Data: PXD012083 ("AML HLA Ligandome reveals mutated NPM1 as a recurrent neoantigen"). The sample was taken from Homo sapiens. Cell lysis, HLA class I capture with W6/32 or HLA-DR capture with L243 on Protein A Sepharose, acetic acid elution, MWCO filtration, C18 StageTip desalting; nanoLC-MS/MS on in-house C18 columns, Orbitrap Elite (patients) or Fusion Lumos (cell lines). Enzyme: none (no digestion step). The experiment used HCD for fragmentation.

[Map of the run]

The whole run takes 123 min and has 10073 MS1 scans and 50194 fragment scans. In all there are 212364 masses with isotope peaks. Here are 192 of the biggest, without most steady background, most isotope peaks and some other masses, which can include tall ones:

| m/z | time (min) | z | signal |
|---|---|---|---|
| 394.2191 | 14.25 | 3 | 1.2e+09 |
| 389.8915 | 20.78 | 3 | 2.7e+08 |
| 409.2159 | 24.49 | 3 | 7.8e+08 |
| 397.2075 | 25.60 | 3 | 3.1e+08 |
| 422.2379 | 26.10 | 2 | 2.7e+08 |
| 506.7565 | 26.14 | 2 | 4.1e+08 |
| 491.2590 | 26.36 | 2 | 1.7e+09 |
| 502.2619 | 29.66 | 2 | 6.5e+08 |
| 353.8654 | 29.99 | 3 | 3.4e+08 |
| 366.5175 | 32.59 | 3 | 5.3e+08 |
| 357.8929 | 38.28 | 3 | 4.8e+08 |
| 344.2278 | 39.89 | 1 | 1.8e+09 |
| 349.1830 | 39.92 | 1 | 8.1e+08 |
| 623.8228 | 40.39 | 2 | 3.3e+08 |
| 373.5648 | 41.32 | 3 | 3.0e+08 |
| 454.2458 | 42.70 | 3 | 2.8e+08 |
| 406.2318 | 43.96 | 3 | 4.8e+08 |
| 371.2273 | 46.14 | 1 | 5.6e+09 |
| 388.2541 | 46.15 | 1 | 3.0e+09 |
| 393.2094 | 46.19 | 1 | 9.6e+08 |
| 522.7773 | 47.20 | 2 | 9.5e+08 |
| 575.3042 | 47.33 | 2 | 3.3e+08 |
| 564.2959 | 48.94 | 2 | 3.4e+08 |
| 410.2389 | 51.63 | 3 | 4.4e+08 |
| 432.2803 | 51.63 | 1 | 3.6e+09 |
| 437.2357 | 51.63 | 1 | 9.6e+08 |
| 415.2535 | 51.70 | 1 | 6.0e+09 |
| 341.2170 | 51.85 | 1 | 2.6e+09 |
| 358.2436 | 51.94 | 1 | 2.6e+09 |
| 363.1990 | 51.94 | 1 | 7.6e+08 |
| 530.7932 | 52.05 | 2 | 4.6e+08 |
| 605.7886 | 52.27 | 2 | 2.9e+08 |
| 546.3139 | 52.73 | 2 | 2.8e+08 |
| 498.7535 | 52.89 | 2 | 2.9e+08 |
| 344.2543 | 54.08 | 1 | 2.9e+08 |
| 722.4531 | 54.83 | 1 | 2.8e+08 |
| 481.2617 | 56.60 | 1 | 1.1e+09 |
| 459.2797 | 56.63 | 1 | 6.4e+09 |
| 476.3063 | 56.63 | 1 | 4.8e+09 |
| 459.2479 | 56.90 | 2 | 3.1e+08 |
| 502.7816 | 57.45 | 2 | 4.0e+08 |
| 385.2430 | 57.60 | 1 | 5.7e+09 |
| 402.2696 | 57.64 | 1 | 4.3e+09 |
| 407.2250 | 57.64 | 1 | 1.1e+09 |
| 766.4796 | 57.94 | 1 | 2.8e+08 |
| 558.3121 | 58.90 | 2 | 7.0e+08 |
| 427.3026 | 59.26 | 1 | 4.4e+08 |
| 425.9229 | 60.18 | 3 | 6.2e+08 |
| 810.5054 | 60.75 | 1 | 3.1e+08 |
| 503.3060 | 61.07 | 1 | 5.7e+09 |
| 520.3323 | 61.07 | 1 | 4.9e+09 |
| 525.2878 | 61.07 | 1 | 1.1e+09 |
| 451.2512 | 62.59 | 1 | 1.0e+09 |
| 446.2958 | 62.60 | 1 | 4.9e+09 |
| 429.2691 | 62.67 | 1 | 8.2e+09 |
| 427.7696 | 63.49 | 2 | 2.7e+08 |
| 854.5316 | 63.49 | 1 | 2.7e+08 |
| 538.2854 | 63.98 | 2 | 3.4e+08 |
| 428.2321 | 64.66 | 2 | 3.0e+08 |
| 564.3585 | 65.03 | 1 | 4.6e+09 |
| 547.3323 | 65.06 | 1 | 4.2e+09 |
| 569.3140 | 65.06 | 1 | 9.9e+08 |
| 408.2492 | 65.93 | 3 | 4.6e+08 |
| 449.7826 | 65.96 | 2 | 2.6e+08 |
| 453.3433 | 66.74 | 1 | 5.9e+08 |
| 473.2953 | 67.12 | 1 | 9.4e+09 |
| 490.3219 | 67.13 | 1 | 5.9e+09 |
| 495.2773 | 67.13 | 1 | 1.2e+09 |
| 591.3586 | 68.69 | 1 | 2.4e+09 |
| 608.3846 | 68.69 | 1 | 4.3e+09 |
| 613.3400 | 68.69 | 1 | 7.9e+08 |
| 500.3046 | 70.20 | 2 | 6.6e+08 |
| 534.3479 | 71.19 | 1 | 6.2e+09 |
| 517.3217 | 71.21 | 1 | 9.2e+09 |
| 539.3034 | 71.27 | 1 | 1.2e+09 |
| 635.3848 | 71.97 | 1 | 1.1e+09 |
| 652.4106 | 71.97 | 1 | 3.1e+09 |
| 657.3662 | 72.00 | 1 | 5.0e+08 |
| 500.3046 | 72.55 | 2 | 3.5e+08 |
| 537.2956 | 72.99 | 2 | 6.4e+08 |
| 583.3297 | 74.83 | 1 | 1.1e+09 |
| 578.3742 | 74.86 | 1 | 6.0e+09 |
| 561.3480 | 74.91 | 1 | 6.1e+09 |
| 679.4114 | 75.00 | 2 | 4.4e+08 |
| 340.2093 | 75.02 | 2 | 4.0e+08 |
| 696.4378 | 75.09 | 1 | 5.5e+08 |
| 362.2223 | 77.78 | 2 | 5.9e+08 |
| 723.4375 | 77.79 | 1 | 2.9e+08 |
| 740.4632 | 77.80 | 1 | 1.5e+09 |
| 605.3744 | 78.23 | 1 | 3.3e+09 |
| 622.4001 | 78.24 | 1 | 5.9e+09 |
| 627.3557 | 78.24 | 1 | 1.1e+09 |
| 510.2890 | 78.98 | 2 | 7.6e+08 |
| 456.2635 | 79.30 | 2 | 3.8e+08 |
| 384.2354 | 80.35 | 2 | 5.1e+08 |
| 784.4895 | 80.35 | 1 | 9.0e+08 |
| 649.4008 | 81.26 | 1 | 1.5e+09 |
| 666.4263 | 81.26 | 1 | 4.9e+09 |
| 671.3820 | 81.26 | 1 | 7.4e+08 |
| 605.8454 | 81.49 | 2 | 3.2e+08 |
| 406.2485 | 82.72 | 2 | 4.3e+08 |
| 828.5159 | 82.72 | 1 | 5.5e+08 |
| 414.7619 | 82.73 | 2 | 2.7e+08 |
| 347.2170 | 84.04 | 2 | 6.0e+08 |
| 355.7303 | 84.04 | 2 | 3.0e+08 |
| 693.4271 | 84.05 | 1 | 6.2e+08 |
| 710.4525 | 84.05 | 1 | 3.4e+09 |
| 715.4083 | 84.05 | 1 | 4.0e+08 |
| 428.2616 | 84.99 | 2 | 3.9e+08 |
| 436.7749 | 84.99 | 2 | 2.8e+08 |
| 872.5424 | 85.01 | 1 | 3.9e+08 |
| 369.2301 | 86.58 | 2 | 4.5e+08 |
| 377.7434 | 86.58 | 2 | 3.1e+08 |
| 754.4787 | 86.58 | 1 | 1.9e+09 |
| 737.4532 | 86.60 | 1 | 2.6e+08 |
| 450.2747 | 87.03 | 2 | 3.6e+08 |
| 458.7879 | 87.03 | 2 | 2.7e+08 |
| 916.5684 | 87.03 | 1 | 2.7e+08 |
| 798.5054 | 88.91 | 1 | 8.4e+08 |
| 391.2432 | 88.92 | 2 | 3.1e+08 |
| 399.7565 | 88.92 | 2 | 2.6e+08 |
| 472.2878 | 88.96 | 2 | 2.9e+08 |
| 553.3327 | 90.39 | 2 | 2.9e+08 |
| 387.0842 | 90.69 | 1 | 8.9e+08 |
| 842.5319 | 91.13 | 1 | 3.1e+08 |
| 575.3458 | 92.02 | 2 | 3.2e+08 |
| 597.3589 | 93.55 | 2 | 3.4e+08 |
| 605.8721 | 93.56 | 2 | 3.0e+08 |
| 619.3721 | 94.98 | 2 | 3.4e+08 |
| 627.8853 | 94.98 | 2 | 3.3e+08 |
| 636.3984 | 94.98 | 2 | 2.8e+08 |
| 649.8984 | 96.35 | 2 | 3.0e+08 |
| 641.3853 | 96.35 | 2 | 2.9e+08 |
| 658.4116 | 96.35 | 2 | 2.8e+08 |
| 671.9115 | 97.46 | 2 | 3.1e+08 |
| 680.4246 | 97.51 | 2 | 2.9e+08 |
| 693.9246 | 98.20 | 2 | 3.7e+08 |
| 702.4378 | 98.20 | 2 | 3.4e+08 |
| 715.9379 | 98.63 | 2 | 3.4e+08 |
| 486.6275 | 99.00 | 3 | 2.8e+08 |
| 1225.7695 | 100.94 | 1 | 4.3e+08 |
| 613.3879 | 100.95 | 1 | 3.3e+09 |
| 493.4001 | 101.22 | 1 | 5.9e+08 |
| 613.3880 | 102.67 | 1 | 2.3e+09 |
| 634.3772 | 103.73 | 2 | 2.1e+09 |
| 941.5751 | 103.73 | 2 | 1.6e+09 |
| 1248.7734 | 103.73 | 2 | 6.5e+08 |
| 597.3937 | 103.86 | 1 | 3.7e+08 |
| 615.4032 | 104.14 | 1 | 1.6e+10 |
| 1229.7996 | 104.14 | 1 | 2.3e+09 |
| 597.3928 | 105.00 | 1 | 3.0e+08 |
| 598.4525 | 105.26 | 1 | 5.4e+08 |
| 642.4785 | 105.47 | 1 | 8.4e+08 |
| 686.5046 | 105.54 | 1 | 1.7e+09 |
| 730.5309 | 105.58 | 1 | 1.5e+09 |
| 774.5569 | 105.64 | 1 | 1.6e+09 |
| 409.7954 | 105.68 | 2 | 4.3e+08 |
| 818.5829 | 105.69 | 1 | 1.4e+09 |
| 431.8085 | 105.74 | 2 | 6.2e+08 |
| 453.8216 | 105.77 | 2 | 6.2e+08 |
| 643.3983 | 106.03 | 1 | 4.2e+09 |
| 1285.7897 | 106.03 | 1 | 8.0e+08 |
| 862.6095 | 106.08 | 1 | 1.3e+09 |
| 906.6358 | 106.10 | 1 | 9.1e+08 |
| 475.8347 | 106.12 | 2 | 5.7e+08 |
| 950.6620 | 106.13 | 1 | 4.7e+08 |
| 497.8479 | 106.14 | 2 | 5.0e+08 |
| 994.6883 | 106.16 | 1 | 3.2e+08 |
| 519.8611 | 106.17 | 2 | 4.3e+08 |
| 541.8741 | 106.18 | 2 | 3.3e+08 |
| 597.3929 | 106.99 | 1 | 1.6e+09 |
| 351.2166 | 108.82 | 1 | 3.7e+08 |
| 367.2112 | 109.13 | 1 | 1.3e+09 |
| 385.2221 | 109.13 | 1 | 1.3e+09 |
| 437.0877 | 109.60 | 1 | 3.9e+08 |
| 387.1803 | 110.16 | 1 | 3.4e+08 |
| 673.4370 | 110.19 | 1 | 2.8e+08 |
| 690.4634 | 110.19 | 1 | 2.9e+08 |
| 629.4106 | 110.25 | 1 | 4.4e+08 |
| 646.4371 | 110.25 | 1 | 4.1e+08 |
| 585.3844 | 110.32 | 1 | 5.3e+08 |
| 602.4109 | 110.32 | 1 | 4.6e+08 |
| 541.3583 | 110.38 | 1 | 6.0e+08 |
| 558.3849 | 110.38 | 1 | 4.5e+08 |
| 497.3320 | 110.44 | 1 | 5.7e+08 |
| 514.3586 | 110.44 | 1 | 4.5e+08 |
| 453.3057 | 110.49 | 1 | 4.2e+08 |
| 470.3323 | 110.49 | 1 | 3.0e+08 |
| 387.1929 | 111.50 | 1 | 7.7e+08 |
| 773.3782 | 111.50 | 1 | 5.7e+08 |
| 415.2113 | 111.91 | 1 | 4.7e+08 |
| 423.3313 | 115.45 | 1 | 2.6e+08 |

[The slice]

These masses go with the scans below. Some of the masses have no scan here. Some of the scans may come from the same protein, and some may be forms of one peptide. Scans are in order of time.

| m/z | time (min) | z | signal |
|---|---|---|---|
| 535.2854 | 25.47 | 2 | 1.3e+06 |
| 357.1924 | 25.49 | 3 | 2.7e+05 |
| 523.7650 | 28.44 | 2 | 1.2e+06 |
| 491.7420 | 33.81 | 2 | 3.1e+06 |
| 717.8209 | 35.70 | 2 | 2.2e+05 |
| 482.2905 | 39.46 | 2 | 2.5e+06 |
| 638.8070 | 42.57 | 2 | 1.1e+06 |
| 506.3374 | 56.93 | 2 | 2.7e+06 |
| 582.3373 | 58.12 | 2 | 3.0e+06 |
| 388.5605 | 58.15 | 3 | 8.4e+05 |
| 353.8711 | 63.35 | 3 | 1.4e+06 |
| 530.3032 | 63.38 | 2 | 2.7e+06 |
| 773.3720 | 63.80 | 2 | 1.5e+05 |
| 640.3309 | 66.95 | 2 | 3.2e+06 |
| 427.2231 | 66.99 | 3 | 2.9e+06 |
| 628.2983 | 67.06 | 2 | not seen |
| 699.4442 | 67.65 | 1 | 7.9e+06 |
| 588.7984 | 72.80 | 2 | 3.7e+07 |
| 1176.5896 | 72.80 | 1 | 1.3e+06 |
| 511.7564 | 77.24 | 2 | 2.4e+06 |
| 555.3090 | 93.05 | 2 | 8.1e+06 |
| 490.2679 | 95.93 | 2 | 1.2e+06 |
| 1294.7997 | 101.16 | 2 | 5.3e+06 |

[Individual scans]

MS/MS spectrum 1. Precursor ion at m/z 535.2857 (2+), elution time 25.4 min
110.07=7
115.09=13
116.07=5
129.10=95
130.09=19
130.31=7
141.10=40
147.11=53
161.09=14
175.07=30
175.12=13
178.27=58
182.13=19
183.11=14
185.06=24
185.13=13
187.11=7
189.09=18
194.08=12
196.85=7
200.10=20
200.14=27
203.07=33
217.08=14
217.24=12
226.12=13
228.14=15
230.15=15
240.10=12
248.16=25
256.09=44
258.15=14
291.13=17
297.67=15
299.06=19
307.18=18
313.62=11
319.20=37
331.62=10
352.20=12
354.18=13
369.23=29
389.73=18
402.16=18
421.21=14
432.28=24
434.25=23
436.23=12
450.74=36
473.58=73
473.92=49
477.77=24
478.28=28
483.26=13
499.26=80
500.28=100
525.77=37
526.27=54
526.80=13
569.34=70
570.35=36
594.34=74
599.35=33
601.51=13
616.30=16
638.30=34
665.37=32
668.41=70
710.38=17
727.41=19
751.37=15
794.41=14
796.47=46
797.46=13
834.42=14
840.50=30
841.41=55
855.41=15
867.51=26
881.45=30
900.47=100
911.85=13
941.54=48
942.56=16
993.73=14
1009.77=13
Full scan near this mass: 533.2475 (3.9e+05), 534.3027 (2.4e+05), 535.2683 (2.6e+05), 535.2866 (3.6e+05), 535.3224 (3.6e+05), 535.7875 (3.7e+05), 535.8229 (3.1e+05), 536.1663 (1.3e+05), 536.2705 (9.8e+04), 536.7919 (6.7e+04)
Peaks accounted for:
mz,ion
147.11,y(1)
248.16,y(2)
319.20,y(3)
432.28,y(4)
569.34,y(5)
668.41,y(6)
796.47,y(7)
867.51,y(8)
434.25,y(8)(2+)
477.77,y(9)(2+)
203.07,b(2)
402.16,b(4)
638.30,b(6)
751.37,b(7)
129.10,y(1)-H2O
130.09,y(1)-NH3
230.15,y(2)-H2O
389.73,y(7)-H2O(2+)
185.06,b(2)-H2O
256.09,b(3)-H2O
175.07,a(2)
436.23,AQVH internal
110.07,immonium H
ID: DSAQVHIATK
P(correct): 99%
Source protein: A-kinase anchor protein 11 (AKAP11, Q9UKA4)

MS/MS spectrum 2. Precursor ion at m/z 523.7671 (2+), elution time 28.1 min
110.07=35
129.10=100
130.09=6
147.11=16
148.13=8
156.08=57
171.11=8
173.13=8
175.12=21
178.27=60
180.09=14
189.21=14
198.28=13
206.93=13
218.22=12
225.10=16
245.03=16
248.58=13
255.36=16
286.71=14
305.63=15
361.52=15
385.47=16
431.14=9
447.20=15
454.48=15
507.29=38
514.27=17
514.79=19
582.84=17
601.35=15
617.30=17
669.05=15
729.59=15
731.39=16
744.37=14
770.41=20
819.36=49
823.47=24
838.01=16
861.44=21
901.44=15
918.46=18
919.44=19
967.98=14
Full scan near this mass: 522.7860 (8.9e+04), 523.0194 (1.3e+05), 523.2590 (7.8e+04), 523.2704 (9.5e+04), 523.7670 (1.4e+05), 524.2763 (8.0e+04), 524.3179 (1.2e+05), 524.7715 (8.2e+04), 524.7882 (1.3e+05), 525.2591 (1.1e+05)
Peaks accounted for:
mz,ion
156.08,y(1)
447.20,y(3)
617.30,y(5)
819.36,y(7)
110.07,immonium H
ID: KVSDGIYQH
P(correct): 95%
Source protein: Transcription elongation factor SPT6 (SUPT6H, Q7KZ85)

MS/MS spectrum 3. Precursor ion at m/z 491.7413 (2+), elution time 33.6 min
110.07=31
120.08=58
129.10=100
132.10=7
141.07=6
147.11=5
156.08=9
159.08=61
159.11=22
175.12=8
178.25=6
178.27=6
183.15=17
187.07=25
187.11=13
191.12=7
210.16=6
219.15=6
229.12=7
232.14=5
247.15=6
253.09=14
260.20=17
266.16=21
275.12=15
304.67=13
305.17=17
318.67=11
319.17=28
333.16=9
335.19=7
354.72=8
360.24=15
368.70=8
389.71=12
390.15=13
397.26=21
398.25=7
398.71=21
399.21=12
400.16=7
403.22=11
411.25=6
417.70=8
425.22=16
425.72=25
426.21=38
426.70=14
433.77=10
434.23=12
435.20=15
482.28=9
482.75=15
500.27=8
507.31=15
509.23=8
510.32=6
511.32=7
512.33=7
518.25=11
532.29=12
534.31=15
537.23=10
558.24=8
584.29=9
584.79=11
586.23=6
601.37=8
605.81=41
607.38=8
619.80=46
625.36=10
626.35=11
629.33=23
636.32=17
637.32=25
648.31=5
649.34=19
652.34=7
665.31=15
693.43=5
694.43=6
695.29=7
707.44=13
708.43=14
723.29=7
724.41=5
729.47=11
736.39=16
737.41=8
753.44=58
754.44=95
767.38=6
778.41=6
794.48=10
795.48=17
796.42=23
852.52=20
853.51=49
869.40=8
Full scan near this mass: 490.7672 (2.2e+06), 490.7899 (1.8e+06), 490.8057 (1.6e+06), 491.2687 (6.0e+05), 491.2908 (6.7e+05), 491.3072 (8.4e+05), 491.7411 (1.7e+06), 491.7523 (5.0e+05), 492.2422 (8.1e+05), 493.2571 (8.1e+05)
Peaks accounted for:
mz,ion
132.10,y(1)
260.20,y(2)
397.26,y(3)
534.31,y(4)
649.34,y(5)
796.42,y(6)
398.71,y(6)(2+)
434.23,y(7)(2+)
187.07,b(2)
586.23,b(5)
723.29,b(6)
778.41,y(6)-H2O
389.71,y(6)-H2O(2+)
425.22,y(7)-H2O(2+)
425.72,y(7)-NH3(2+)
159.08,a(2)
695.29,a(6)
390.15,DHH internal
400.16,FDH internal
403.22,HHK internal
518.25,DHHK internal
110.07,immonium H
120.08,immonium F
ID: DAFDHHKL
P(correct): 99%
Source protein: Kelch repeat and BTB domain-containing protein 7 (KBTBD7, Q8WVZ9)

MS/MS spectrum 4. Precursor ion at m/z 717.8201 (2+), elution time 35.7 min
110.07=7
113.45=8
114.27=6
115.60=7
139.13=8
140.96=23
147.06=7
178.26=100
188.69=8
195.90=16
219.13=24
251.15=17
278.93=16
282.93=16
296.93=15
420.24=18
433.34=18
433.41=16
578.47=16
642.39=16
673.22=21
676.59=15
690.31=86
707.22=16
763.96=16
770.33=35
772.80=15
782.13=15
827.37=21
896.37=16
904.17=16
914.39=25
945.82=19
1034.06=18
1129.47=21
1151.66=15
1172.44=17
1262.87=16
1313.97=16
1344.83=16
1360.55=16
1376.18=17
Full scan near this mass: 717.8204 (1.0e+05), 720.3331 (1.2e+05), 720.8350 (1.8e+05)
Peaks accounted for:
mz,ion
219.13,y(2)
251.15,b(2)
770.33,b(7)
827.37,b(8)
914.39,b(9)
1129.47,b(11)
896.37,b(9)-H2O
110.07,immonium H
ID: HIDTSSEGSSQSSL
P(correct): 90%
Source protein: Rho GTPase-activating protein 11A (ARHGAP11A, Q6P4F7)

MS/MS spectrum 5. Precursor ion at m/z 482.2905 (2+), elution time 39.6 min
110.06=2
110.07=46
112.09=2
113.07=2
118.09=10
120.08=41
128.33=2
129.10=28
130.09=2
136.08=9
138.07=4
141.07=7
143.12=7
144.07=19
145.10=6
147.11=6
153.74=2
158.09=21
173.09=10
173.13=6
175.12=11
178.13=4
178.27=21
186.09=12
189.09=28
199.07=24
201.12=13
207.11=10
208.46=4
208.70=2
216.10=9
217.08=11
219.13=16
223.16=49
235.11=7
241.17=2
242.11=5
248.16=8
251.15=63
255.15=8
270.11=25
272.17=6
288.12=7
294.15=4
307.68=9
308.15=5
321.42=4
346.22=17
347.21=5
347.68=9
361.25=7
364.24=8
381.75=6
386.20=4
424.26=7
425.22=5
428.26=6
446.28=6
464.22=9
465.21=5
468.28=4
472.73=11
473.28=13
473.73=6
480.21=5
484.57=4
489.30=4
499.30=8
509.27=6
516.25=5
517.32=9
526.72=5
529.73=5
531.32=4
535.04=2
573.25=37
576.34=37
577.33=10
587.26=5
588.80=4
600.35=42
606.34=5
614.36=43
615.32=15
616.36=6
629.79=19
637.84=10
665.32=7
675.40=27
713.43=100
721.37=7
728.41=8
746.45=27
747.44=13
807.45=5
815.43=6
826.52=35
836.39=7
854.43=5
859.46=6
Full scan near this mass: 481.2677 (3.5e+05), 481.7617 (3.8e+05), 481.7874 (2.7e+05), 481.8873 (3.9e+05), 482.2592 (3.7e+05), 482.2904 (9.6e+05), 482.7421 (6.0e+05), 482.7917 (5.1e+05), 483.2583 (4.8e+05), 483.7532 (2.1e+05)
Peaks accounted for:
mz,ion
175.12,y(1)
272.17,y(2)
428.26,y(4)
499.30,y(5)
600.35,y(6)
713.43,y(7)
826.52,y(8)
251.15,b(2)
364.24,b(3)
158.09,y(1)-NH3
255.15,y(2)-NH3
346.22,b(3)-H2O
223.16,a(2)
473.28,p-H2O(2+)
110.07,immonium H
112.09,immonium R-NH3
ID: HLITAGVPR
P(correct): 99%
Source protein: Rho GTPase-activating protein 11A (ARHGAP11A, Q6P4F7)

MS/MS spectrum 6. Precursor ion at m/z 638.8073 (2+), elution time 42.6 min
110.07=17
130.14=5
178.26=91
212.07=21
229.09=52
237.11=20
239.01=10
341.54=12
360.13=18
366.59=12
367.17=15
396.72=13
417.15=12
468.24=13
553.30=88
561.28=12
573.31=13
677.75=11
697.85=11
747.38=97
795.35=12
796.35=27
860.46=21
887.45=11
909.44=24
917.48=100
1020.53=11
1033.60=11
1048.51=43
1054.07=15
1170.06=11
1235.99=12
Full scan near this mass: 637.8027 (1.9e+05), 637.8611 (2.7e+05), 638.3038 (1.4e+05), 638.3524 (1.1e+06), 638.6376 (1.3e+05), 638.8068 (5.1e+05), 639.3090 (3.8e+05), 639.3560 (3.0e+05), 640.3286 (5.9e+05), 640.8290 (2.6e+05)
Peaks accounted for:
mz,ion
573.31,y(5)
747.38,y(7)
860.46,y(8)
917.48,y(9)
1048.51,y(10)
229.09,b(2)
360.13,b(3)
417.15,b(4)
212.07,b(2)-NH3
ID: NNMGISSGINNR
P(correct): 90%
Source protein: Rho GTPase-activating protein 11A (ARHGAP11A, Q6P4F7)

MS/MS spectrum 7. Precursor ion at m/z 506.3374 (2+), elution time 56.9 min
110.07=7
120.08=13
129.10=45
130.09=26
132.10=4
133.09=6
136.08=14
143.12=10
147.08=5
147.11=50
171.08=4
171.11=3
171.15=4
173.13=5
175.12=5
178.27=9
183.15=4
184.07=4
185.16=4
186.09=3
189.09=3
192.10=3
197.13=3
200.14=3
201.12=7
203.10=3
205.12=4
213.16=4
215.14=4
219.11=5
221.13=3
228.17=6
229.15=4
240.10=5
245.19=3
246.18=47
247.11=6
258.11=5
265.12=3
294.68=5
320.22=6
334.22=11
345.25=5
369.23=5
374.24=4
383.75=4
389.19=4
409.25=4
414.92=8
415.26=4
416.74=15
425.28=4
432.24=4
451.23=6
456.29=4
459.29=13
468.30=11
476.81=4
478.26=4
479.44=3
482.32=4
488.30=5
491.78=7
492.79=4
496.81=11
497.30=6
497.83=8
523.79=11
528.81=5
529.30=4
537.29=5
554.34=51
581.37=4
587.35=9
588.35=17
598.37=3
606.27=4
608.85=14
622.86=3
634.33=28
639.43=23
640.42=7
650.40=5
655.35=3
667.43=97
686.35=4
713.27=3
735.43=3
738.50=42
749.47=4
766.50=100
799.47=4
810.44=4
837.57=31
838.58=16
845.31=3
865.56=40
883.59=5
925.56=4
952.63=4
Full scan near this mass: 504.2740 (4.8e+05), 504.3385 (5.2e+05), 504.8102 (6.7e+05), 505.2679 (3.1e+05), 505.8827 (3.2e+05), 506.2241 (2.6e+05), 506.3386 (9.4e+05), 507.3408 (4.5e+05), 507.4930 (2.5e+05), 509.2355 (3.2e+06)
Peaks accounted for:
mz,ion
147.11,y(1)
246.18,y(2)
345.25,y(3)
554.34,b(5)
667.43,b(6)
334.22,b(6)(2+)
766.50,b(7)
383.75,b(7)(2+)
865.56,b(8)
129.10,y(1)-H2O
130.09,y(1)-NH3
228.17,y(2)-H2O
229.15,y(2)-NH3
650.40,b(6)-NH3
749.47,b(7)-NH3
639.43,a(6)
738.50,a(7)
837.57,a(8)
497.83,p-NH3(2+)
143.12,LG-CO internal
171.11,LG internal
185.16,LV-CO internal
213.16,LV internal
ID: RLLGNLVVK
P(correct): 80%
Not ruled out: KAKPKVNVK (15%)

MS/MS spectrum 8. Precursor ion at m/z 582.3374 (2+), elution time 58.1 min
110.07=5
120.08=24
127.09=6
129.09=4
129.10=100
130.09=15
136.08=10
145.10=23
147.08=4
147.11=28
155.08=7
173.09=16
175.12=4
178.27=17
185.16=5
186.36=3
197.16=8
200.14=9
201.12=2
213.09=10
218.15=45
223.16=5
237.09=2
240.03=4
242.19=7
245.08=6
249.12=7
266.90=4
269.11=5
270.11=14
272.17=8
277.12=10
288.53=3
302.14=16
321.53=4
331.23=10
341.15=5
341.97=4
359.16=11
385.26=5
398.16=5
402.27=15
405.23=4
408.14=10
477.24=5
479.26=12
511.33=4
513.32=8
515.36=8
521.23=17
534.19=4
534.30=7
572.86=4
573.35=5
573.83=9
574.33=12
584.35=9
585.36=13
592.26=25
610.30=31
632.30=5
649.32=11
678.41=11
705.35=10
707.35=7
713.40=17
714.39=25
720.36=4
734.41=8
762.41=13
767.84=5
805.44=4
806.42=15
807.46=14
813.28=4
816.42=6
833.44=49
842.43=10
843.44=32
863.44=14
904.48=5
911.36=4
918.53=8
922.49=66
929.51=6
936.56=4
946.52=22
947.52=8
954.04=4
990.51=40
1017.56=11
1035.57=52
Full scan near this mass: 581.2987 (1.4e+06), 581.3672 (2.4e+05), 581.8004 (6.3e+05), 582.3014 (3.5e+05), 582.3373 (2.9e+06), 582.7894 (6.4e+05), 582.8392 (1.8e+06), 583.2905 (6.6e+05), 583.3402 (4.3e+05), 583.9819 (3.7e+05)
Peaks accounted for:
mz,ion
147.11,y(1)
218.15,y(2)
331.23,y(3)
402.27,y(4)
515.36,y(5)
678.41,y(6)
807.46,y(7)
922.49,y(8)
1035.57,y(9)
242.19,b(2)
649.32,b(5)
762.41,b(6)
833.44,b(7)
946.52,b(8)
1017.56,b(9)
129.10,y(1)-H2O
130.09,y(1)-NH3
200.14,y(2)-H2O
201.12,y(2)-NH3
904.48,y(8)-H2O
632.30,b(5)-NH3
816.42,b(7)-NH3
929.51,b(8)-NH3
734.41,a(6)
805.44,a(7)
918.53,a(8)
573.83,p-NH3(2+)
408.14,DEY internal
477.24,EYIA internal
521.23,LDEY internal
136.08,immonium Y
574.33,p-NH3(2+) 13C
ID: KLDEYIAIAK
P(correct): 99%
Source protein: REST corepressor 1 (RCOR1, Q9UKL0) (or a close relative)
Probable second peptide in the scan: TAFEEAQLPR, 2+, precursor 581.30. Ions: b(2) 173.09, y(1) 175.12, y(2) 272.17, y(3) 385.26, y(4) 513.32, y(5) 584.35, y(6) 713.40, y(7) 842.43

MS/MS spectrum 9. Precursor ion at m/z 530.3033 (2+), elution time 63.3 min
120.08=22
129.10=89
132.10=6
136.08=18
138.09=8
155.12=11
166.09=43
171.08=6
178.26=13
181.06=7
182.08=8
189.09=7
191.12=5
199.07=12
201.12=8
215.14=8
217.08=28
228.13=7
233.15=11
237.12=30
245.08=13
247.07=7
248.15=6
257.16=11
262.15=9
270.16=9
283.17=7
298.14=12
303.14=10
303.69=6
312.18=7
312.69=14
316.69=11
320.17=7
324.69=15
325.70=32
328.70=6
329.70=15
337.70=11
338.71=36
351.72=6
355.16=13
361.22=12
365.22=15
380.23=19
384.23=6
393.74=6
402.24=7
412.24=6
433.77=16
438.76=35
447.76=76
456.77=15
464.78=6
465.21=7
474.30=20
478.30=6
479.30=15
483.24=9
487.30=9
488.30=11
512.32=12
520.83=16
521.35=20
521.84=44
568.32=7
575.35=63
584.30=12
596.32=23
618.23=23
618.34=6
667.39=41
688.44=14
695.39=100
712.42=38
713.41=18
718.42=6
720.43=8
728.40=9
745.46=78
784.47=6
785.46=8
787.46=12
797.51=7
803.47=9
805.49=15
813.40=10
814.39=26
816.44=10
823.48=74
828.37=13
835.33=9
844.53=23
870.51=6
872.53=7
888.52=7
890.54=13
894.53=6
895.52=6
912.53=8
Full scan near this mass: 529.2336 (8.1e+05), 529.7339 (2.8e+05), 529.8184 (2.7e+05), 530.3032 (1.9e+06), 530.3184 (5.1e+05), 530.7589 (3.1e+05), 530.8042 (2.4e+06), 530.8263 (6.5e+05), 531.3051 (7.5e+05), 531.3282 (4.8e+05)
Peaks accounted for:
mz,ion
166.09,y(1)
237.12,y(2)
365.22,y(3)
320.17,b(2)
483.24,b(3)
596.32,b(4)
695.39,b(5)
823.48,b(6)
412.24,b(6)(2+)
894.53,b(7)
447.76,b(7)(2+)
303.14,b(2)-NH3
805.49,b(6)-H2O
438.76,b(7)-H2O(2+)
667.39,a(5)
120.08,immonium F
136.08,immonium Y
ID: YRYLVKAF
P(correct): 99%
Source protein: Protein FMC1 homolog (FMC1, Q96HJ9)

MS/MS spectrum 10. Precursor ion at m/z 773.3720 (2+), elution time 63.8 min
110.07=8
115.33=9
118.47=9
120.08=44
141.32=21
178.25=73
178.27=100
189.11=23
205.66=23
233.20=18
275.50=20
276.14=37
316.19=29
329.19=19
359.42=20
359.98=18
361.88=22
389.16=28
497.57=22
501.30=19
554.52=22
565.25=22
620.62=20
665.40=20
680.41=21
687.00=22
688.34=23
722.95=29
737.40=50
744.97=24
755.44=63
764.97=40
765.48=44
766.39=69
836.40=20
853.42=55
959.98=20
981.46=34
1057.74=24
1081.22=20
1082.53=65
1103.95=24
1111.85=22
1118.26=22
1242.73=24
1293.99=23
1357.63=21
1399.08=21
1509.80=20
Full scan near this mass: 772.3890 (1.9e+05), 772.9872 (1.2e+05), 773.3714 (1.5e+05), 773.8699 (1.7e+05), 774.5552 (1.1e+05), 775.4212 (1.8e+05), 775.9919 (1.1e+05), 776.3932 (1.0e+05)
Peaks accounted for:
mz,ion
766.39,y(6)
853.42,y(7)
981.46,y(8)
1082.53,y(9)
1357.63,y(11)
565.25,b(5)
836.40,y(7)-NH3
120.08,immonium F
ID: STFQTQSPPSFYR
P(correct): 90%
Source protein: Tectonic-3 (TCTN3, Q6NUS6)

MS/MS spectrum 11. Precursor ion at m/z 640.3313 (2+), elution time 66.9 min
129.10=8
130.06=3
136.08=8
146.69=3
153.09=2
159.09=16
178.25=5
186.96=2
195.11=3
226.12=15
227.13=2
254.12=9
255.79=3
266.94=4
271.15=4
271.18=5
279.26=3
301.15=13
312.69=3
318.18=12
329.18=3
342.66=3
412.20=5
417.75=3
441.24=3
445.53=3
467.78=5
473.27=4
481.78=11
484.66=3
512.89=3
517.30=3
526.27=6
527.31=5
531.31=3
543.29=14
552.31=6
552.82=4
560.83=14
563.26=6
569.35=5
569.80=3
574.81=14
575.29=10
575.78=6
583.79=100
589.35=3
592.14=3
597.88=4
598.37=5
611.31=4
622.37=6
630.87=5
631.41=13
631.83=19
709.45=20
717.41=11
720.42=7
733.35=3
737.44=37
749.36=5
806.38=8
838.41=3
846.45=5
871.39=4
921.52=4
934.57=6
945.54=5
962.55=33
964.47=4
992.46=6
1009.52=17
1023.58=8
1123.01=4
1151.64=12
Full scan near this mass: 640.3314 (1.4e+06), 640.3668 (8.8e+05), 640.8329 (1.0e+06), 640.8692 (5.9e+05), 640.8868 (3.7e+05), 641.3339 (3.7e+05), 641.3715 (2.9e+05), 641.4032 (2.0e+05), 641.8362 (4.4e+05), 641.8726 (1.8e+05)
Peaks accounted for:
mz,ion
531.31,y(4)
717.41,y(6)
846.45,y(7)
1009.52,y(8)
271.15,b(2)
563.26,b(4)
749.36,b(6)
806.38,b(7)
992.46,b(8)
271.18,y(2)-NH3
254.12,b(2)-NH3
964.47,a(8)
631.83,p-NH3(2+)
136.08,immonium Y
159.09,immonium W
ID: NRYESVGWRL
P(correct): 99%
Source protein: Rho GTPase-activating protein 11A (ARHGAP11A, Q6P4F7)

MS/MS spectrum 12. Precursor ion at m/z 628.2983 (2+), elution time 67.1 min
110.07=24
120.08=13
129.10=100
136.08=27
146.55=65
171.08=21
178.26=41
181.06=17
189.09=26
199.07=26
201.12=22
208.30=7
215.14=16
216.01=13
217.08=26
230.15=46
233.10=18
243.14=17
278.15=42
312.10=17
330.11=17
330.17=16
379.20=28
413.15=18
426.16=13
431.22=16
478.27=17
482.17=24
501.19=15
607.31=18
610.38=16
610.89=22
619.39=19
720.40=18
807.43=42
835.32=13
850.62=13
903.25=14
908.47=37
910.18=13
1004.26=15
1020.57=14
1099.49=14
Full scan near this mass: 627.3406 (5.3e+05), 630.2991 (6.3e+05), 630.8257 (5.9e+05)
Peaks accounted for:
mz,ion
278.15,y(2)
379.20,y(3)
478.27,y(4)
607.31,y(5)
720.40,y(6)
807.43,y(7)
908.47,y(8)
217.08,b(2)
199.07,b(2)-H2O
330.11,b(3)-H2O
189.09,a(2)
431.22,TSLE internal
ID: ESMTSLEVTKM
P(correct): 99%
Source protein: A-kinase anchor protein 11 (AKAP11, Q9UKA4)

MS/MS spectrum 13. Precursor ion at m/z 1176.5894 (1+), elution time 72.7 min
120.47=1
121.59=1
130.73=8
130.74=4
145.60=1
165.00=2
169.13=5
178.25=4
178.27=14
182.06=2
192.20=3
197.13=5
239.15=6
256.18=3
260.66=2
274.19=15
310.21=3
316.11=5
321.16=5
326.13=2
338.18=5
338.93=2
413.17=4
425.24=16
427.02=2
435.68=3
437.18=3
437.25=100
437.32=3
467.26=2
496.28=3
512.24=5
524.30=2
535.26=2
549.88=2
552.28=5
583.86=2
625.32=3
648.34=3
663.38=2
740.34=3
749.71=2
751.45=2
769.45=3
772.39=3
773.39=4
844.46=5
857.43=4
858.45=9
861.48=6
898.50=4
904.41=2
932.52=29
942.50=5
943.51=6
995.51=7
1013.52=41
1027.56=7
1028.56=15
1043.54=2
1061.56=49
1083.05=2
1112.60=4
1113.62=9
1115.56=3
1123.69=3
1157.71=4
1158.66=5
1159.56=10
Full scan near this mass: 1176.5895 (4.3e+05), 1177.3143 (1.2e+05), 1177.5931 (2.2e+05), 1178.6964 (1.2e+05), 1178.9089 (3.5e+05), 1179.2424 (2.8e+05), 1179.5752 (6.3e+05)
Peaks accounted for:
mz,ion
338.18,y(2)
437.25,y(3)
552.28,y(4)
861.48,y(7)
932.52,y(8)
1061.56,y(9)
316.11,b(3)
413.17,b(4)
512.24,b(5)
625.32,b(6)
740.34,b(7)
995.51,b(9)
648.34,y(5)-NH3
844.46,y(7)-NH3
1043.54,y(9)-H2O
1159.56,p-NH3
169.13,PV-CO internal
197.13,PV internal
256.18,VR internal
310.21,PVL internal
425.24,PVLD internal
524.30,PVLDV internal
ID: DEAPVLDVRY
P(correct): 99%
Source protein: REST corepressor 1 (RCOR1, Q9UKL0)

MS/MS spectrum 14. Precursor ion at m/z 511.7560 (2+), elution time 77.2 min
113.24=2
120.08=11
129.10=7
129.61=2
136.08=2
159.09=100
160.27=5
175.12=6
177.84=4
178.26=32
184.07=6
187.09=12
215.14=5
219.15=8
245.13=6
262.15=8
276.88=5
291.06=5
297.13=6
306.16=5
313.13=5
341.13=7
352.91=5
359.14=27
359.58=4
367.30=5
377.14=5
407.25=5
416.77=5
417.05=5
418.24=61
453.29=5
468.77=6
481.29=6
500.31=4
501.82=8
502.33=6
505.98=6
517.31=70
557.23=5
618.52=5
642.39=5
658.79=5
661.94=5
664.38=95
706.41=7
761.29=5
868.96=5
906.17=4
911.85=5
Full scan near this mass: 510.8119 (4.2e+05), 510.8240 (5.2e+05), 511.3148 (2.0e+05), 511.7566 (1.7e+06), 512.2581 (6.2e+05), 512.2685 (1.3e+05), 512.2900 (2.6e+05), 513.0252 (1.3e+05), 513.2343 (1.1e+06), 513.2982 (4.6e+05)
Peaks accounted for:
mz,ion
175.12,y(1)
262.15,y(2)
418.24,y(4)
517.31,y(5)
664.38,y(6)
359.14,b(3)
245.13,y(2)-NH3
341.13,b(3)-H2O
120.08,immonium F
159.09,immonium W
ID: DGWFVGVSR
P(correct): 99%
Source protein: Vinexin (SORBS3, O60504)

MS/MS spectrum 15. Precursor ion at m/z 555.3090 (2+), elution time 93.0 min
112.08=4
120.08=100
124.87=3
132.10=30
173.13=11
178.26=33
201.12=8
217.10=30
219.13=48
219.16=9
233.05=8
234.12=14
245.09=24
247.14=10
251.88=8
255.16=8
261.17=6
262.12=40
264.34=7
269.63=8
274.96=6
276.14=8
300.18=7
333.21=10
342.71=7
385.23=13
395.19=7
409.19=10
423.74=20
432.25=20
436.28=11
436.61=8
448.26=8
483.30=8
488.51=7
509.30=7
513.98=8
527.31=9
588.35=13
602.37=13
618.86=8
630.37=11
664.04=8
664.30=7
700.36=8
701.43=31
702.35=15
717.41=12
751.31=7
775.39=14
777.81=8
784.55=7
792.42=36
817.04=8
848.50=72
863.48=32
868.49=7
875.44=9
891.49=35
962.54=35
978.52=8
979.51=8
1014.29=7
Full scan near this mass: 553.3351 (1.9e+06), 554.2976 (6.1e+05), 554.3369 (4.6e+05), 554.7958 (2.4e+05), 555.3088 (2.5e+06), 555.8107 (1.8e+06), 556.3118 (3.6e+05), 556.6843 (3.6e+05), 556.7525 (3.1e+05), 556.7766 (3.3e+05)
Peaks accounted for:
mz,ion
132.10,y(1)
219.13,y(2)
432.25,y(4)
588.35,y(5)
701.43,y(6)
848.50,y(7)
962.54,y(8)
262.12,b(2)
409.19,b(3)
792.42,b(6)
891.49,b(7)
978.52,b(8)
201.12,y(2)-H2O
342.71,y(6)-NH3(2+)
245.09,b(2)-NH3
775.39,b(6)-NH3
234.12,a(2)
483.30,LRNV internal
120.08,immonium F
ID: FNFLRNVSL
P(correct): 99%
Source protein: Rho GTPase-activating protein 11A (ARHGAP11A, Q6P4F7) (or a close relative)

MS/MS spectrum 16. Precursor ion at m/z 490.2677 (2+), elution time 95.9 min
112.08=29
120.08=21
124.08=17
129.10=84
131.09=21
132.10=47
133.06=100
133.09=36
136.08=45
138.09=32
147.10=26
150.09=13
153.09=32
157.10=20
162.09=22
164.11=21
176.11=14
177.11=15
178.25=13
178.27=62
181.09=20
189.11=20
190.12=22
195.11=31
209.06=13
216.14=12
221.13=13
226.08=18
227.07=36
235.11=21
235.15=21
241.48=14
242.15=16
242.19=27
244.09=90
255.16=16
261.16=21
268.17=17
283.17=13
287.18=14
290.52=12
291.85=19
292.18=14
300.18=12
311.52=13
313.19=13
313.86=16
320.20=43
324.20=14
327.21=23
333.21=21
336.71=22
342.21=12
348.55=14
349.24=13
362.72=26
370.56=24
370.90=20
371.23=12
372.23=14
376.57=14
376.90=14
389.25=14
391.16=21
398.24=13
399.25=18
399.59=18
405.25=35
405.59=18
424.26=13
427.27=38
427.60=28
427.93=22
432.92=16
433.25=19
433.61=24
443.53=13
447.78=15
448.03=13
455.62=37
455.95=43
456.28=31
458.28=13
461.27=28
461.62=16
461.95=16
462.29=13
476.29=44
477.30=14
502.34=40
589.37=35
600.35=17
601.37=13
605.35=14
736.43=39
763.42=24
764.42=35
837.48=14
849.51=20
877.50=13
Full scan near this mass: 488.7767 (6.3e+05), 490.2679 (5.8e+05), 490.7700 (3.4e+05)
Peaks accounted for:
mz,ion
132.10,y(1)
235.11,y(2)
476.29,y(4)
589.37,y(5)
244.09,b(2)
391.16,b(3)
458.28,y(4)-H2O
226.08,b(2)-H2O
227.07,b(2)-NH3
120.08,immonium F
ID: DQFLKICL
P(correct): 80%
Source protein: Transcription elongation factor SPT6 (SUPT6H, Q7KZ85), if the peptide is right

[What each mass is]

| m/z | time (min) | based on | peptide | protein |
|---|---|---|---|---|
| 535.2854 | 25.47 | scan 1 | DSAQVHIATK | AKAP11 |
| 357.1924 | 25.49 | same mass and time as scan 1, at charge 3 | DSAQVHIATK | AKAP11 |
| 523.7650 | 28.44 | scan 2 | KVSDGIYQH | SUPT6H |
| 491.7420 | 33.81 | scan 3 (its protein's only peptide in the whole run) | DAFDHHKL | KBTBD7 (rests on one peptide) |
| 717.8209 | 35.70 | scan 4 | HIDTSSEGSSQSSL | ARHGAP11A |
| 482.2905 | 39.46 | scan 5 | HLITAGVPR | ARHGAP11A |
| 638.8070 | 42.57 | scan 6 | NNMGISSGINNR | ARHGAP11A |
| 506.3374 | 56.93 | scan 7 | RLLGNLVVK (uncertain) | - |
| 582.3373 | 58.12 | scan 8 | KLDEYIAIAK | RCOR1 (or a close relative) |
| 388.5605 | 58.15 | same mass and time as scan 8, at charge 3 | KLDEYIAIAK | RCOR1 (or a close relative) |
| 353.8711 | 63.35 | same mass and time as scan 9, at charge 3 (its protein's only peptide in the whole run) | YRYLVKAF | FMC1 (rests on one peptide) |
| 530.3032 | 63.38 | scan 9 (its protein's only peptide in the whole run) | YRYLVKAF | FMC1 (rests on one peptide) |
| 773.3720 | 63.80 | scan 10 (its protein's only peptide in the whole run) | STFQTQSPPSFYR | TCTN3 (rests on one peptide) |
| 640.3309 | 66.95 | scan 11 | NRYESVGWRL | ARHGAP11A |
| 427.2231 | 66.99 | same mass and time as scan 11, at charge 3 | NRYESVGWRL | ARHGAP11A |
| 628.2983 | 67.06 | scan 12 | ESMTSLEVTKM | AKAP11 |
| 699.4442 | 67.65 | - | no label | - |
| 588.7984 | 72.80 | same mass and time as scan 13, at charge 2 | DEAPVLDVRY | RCOR1 |
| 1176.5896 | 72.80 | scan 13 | DEAPVLDVRY | RCOR1 |
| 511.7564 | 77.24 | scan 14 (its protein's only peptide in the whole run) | DGWFVGVSR | SORBS3 (rests on one peptide) |
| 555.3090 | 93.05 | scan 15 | FNFLRNVSL | ARHGAP11A (or a close relative) |
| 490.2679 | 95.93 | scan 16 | DQFLKICL (uncertain) | SUPT6H, if the peptide is right |
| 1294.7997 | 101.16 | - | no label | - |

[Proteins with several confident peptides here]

- Scans 1 and 12: 2 peptides of A-kinase anchor protein 11 (AKAP11, Q9UKA4). These scans cover residues 815-824 and 889-899 of its 1901 residues.
- Scans 4, 5, 6, 11 and 15: 5 peptides of Rho GTPase-activating protein 11A (ARHGAP11A, Q6P4F7). These scans cover residues 175-183, 370-383, 392-400, 455-464 and 977-988 of its 1023 residues. 1 of the peptides could also come from a close relative.
- Scans 8 and 13: 2 peptides of REST corepressor 1 (RCOR1, Q9UKL0). These scans cover residues 148-157 and 472-481 of its 485 residues. 1 of the peptides could also come from a close relative.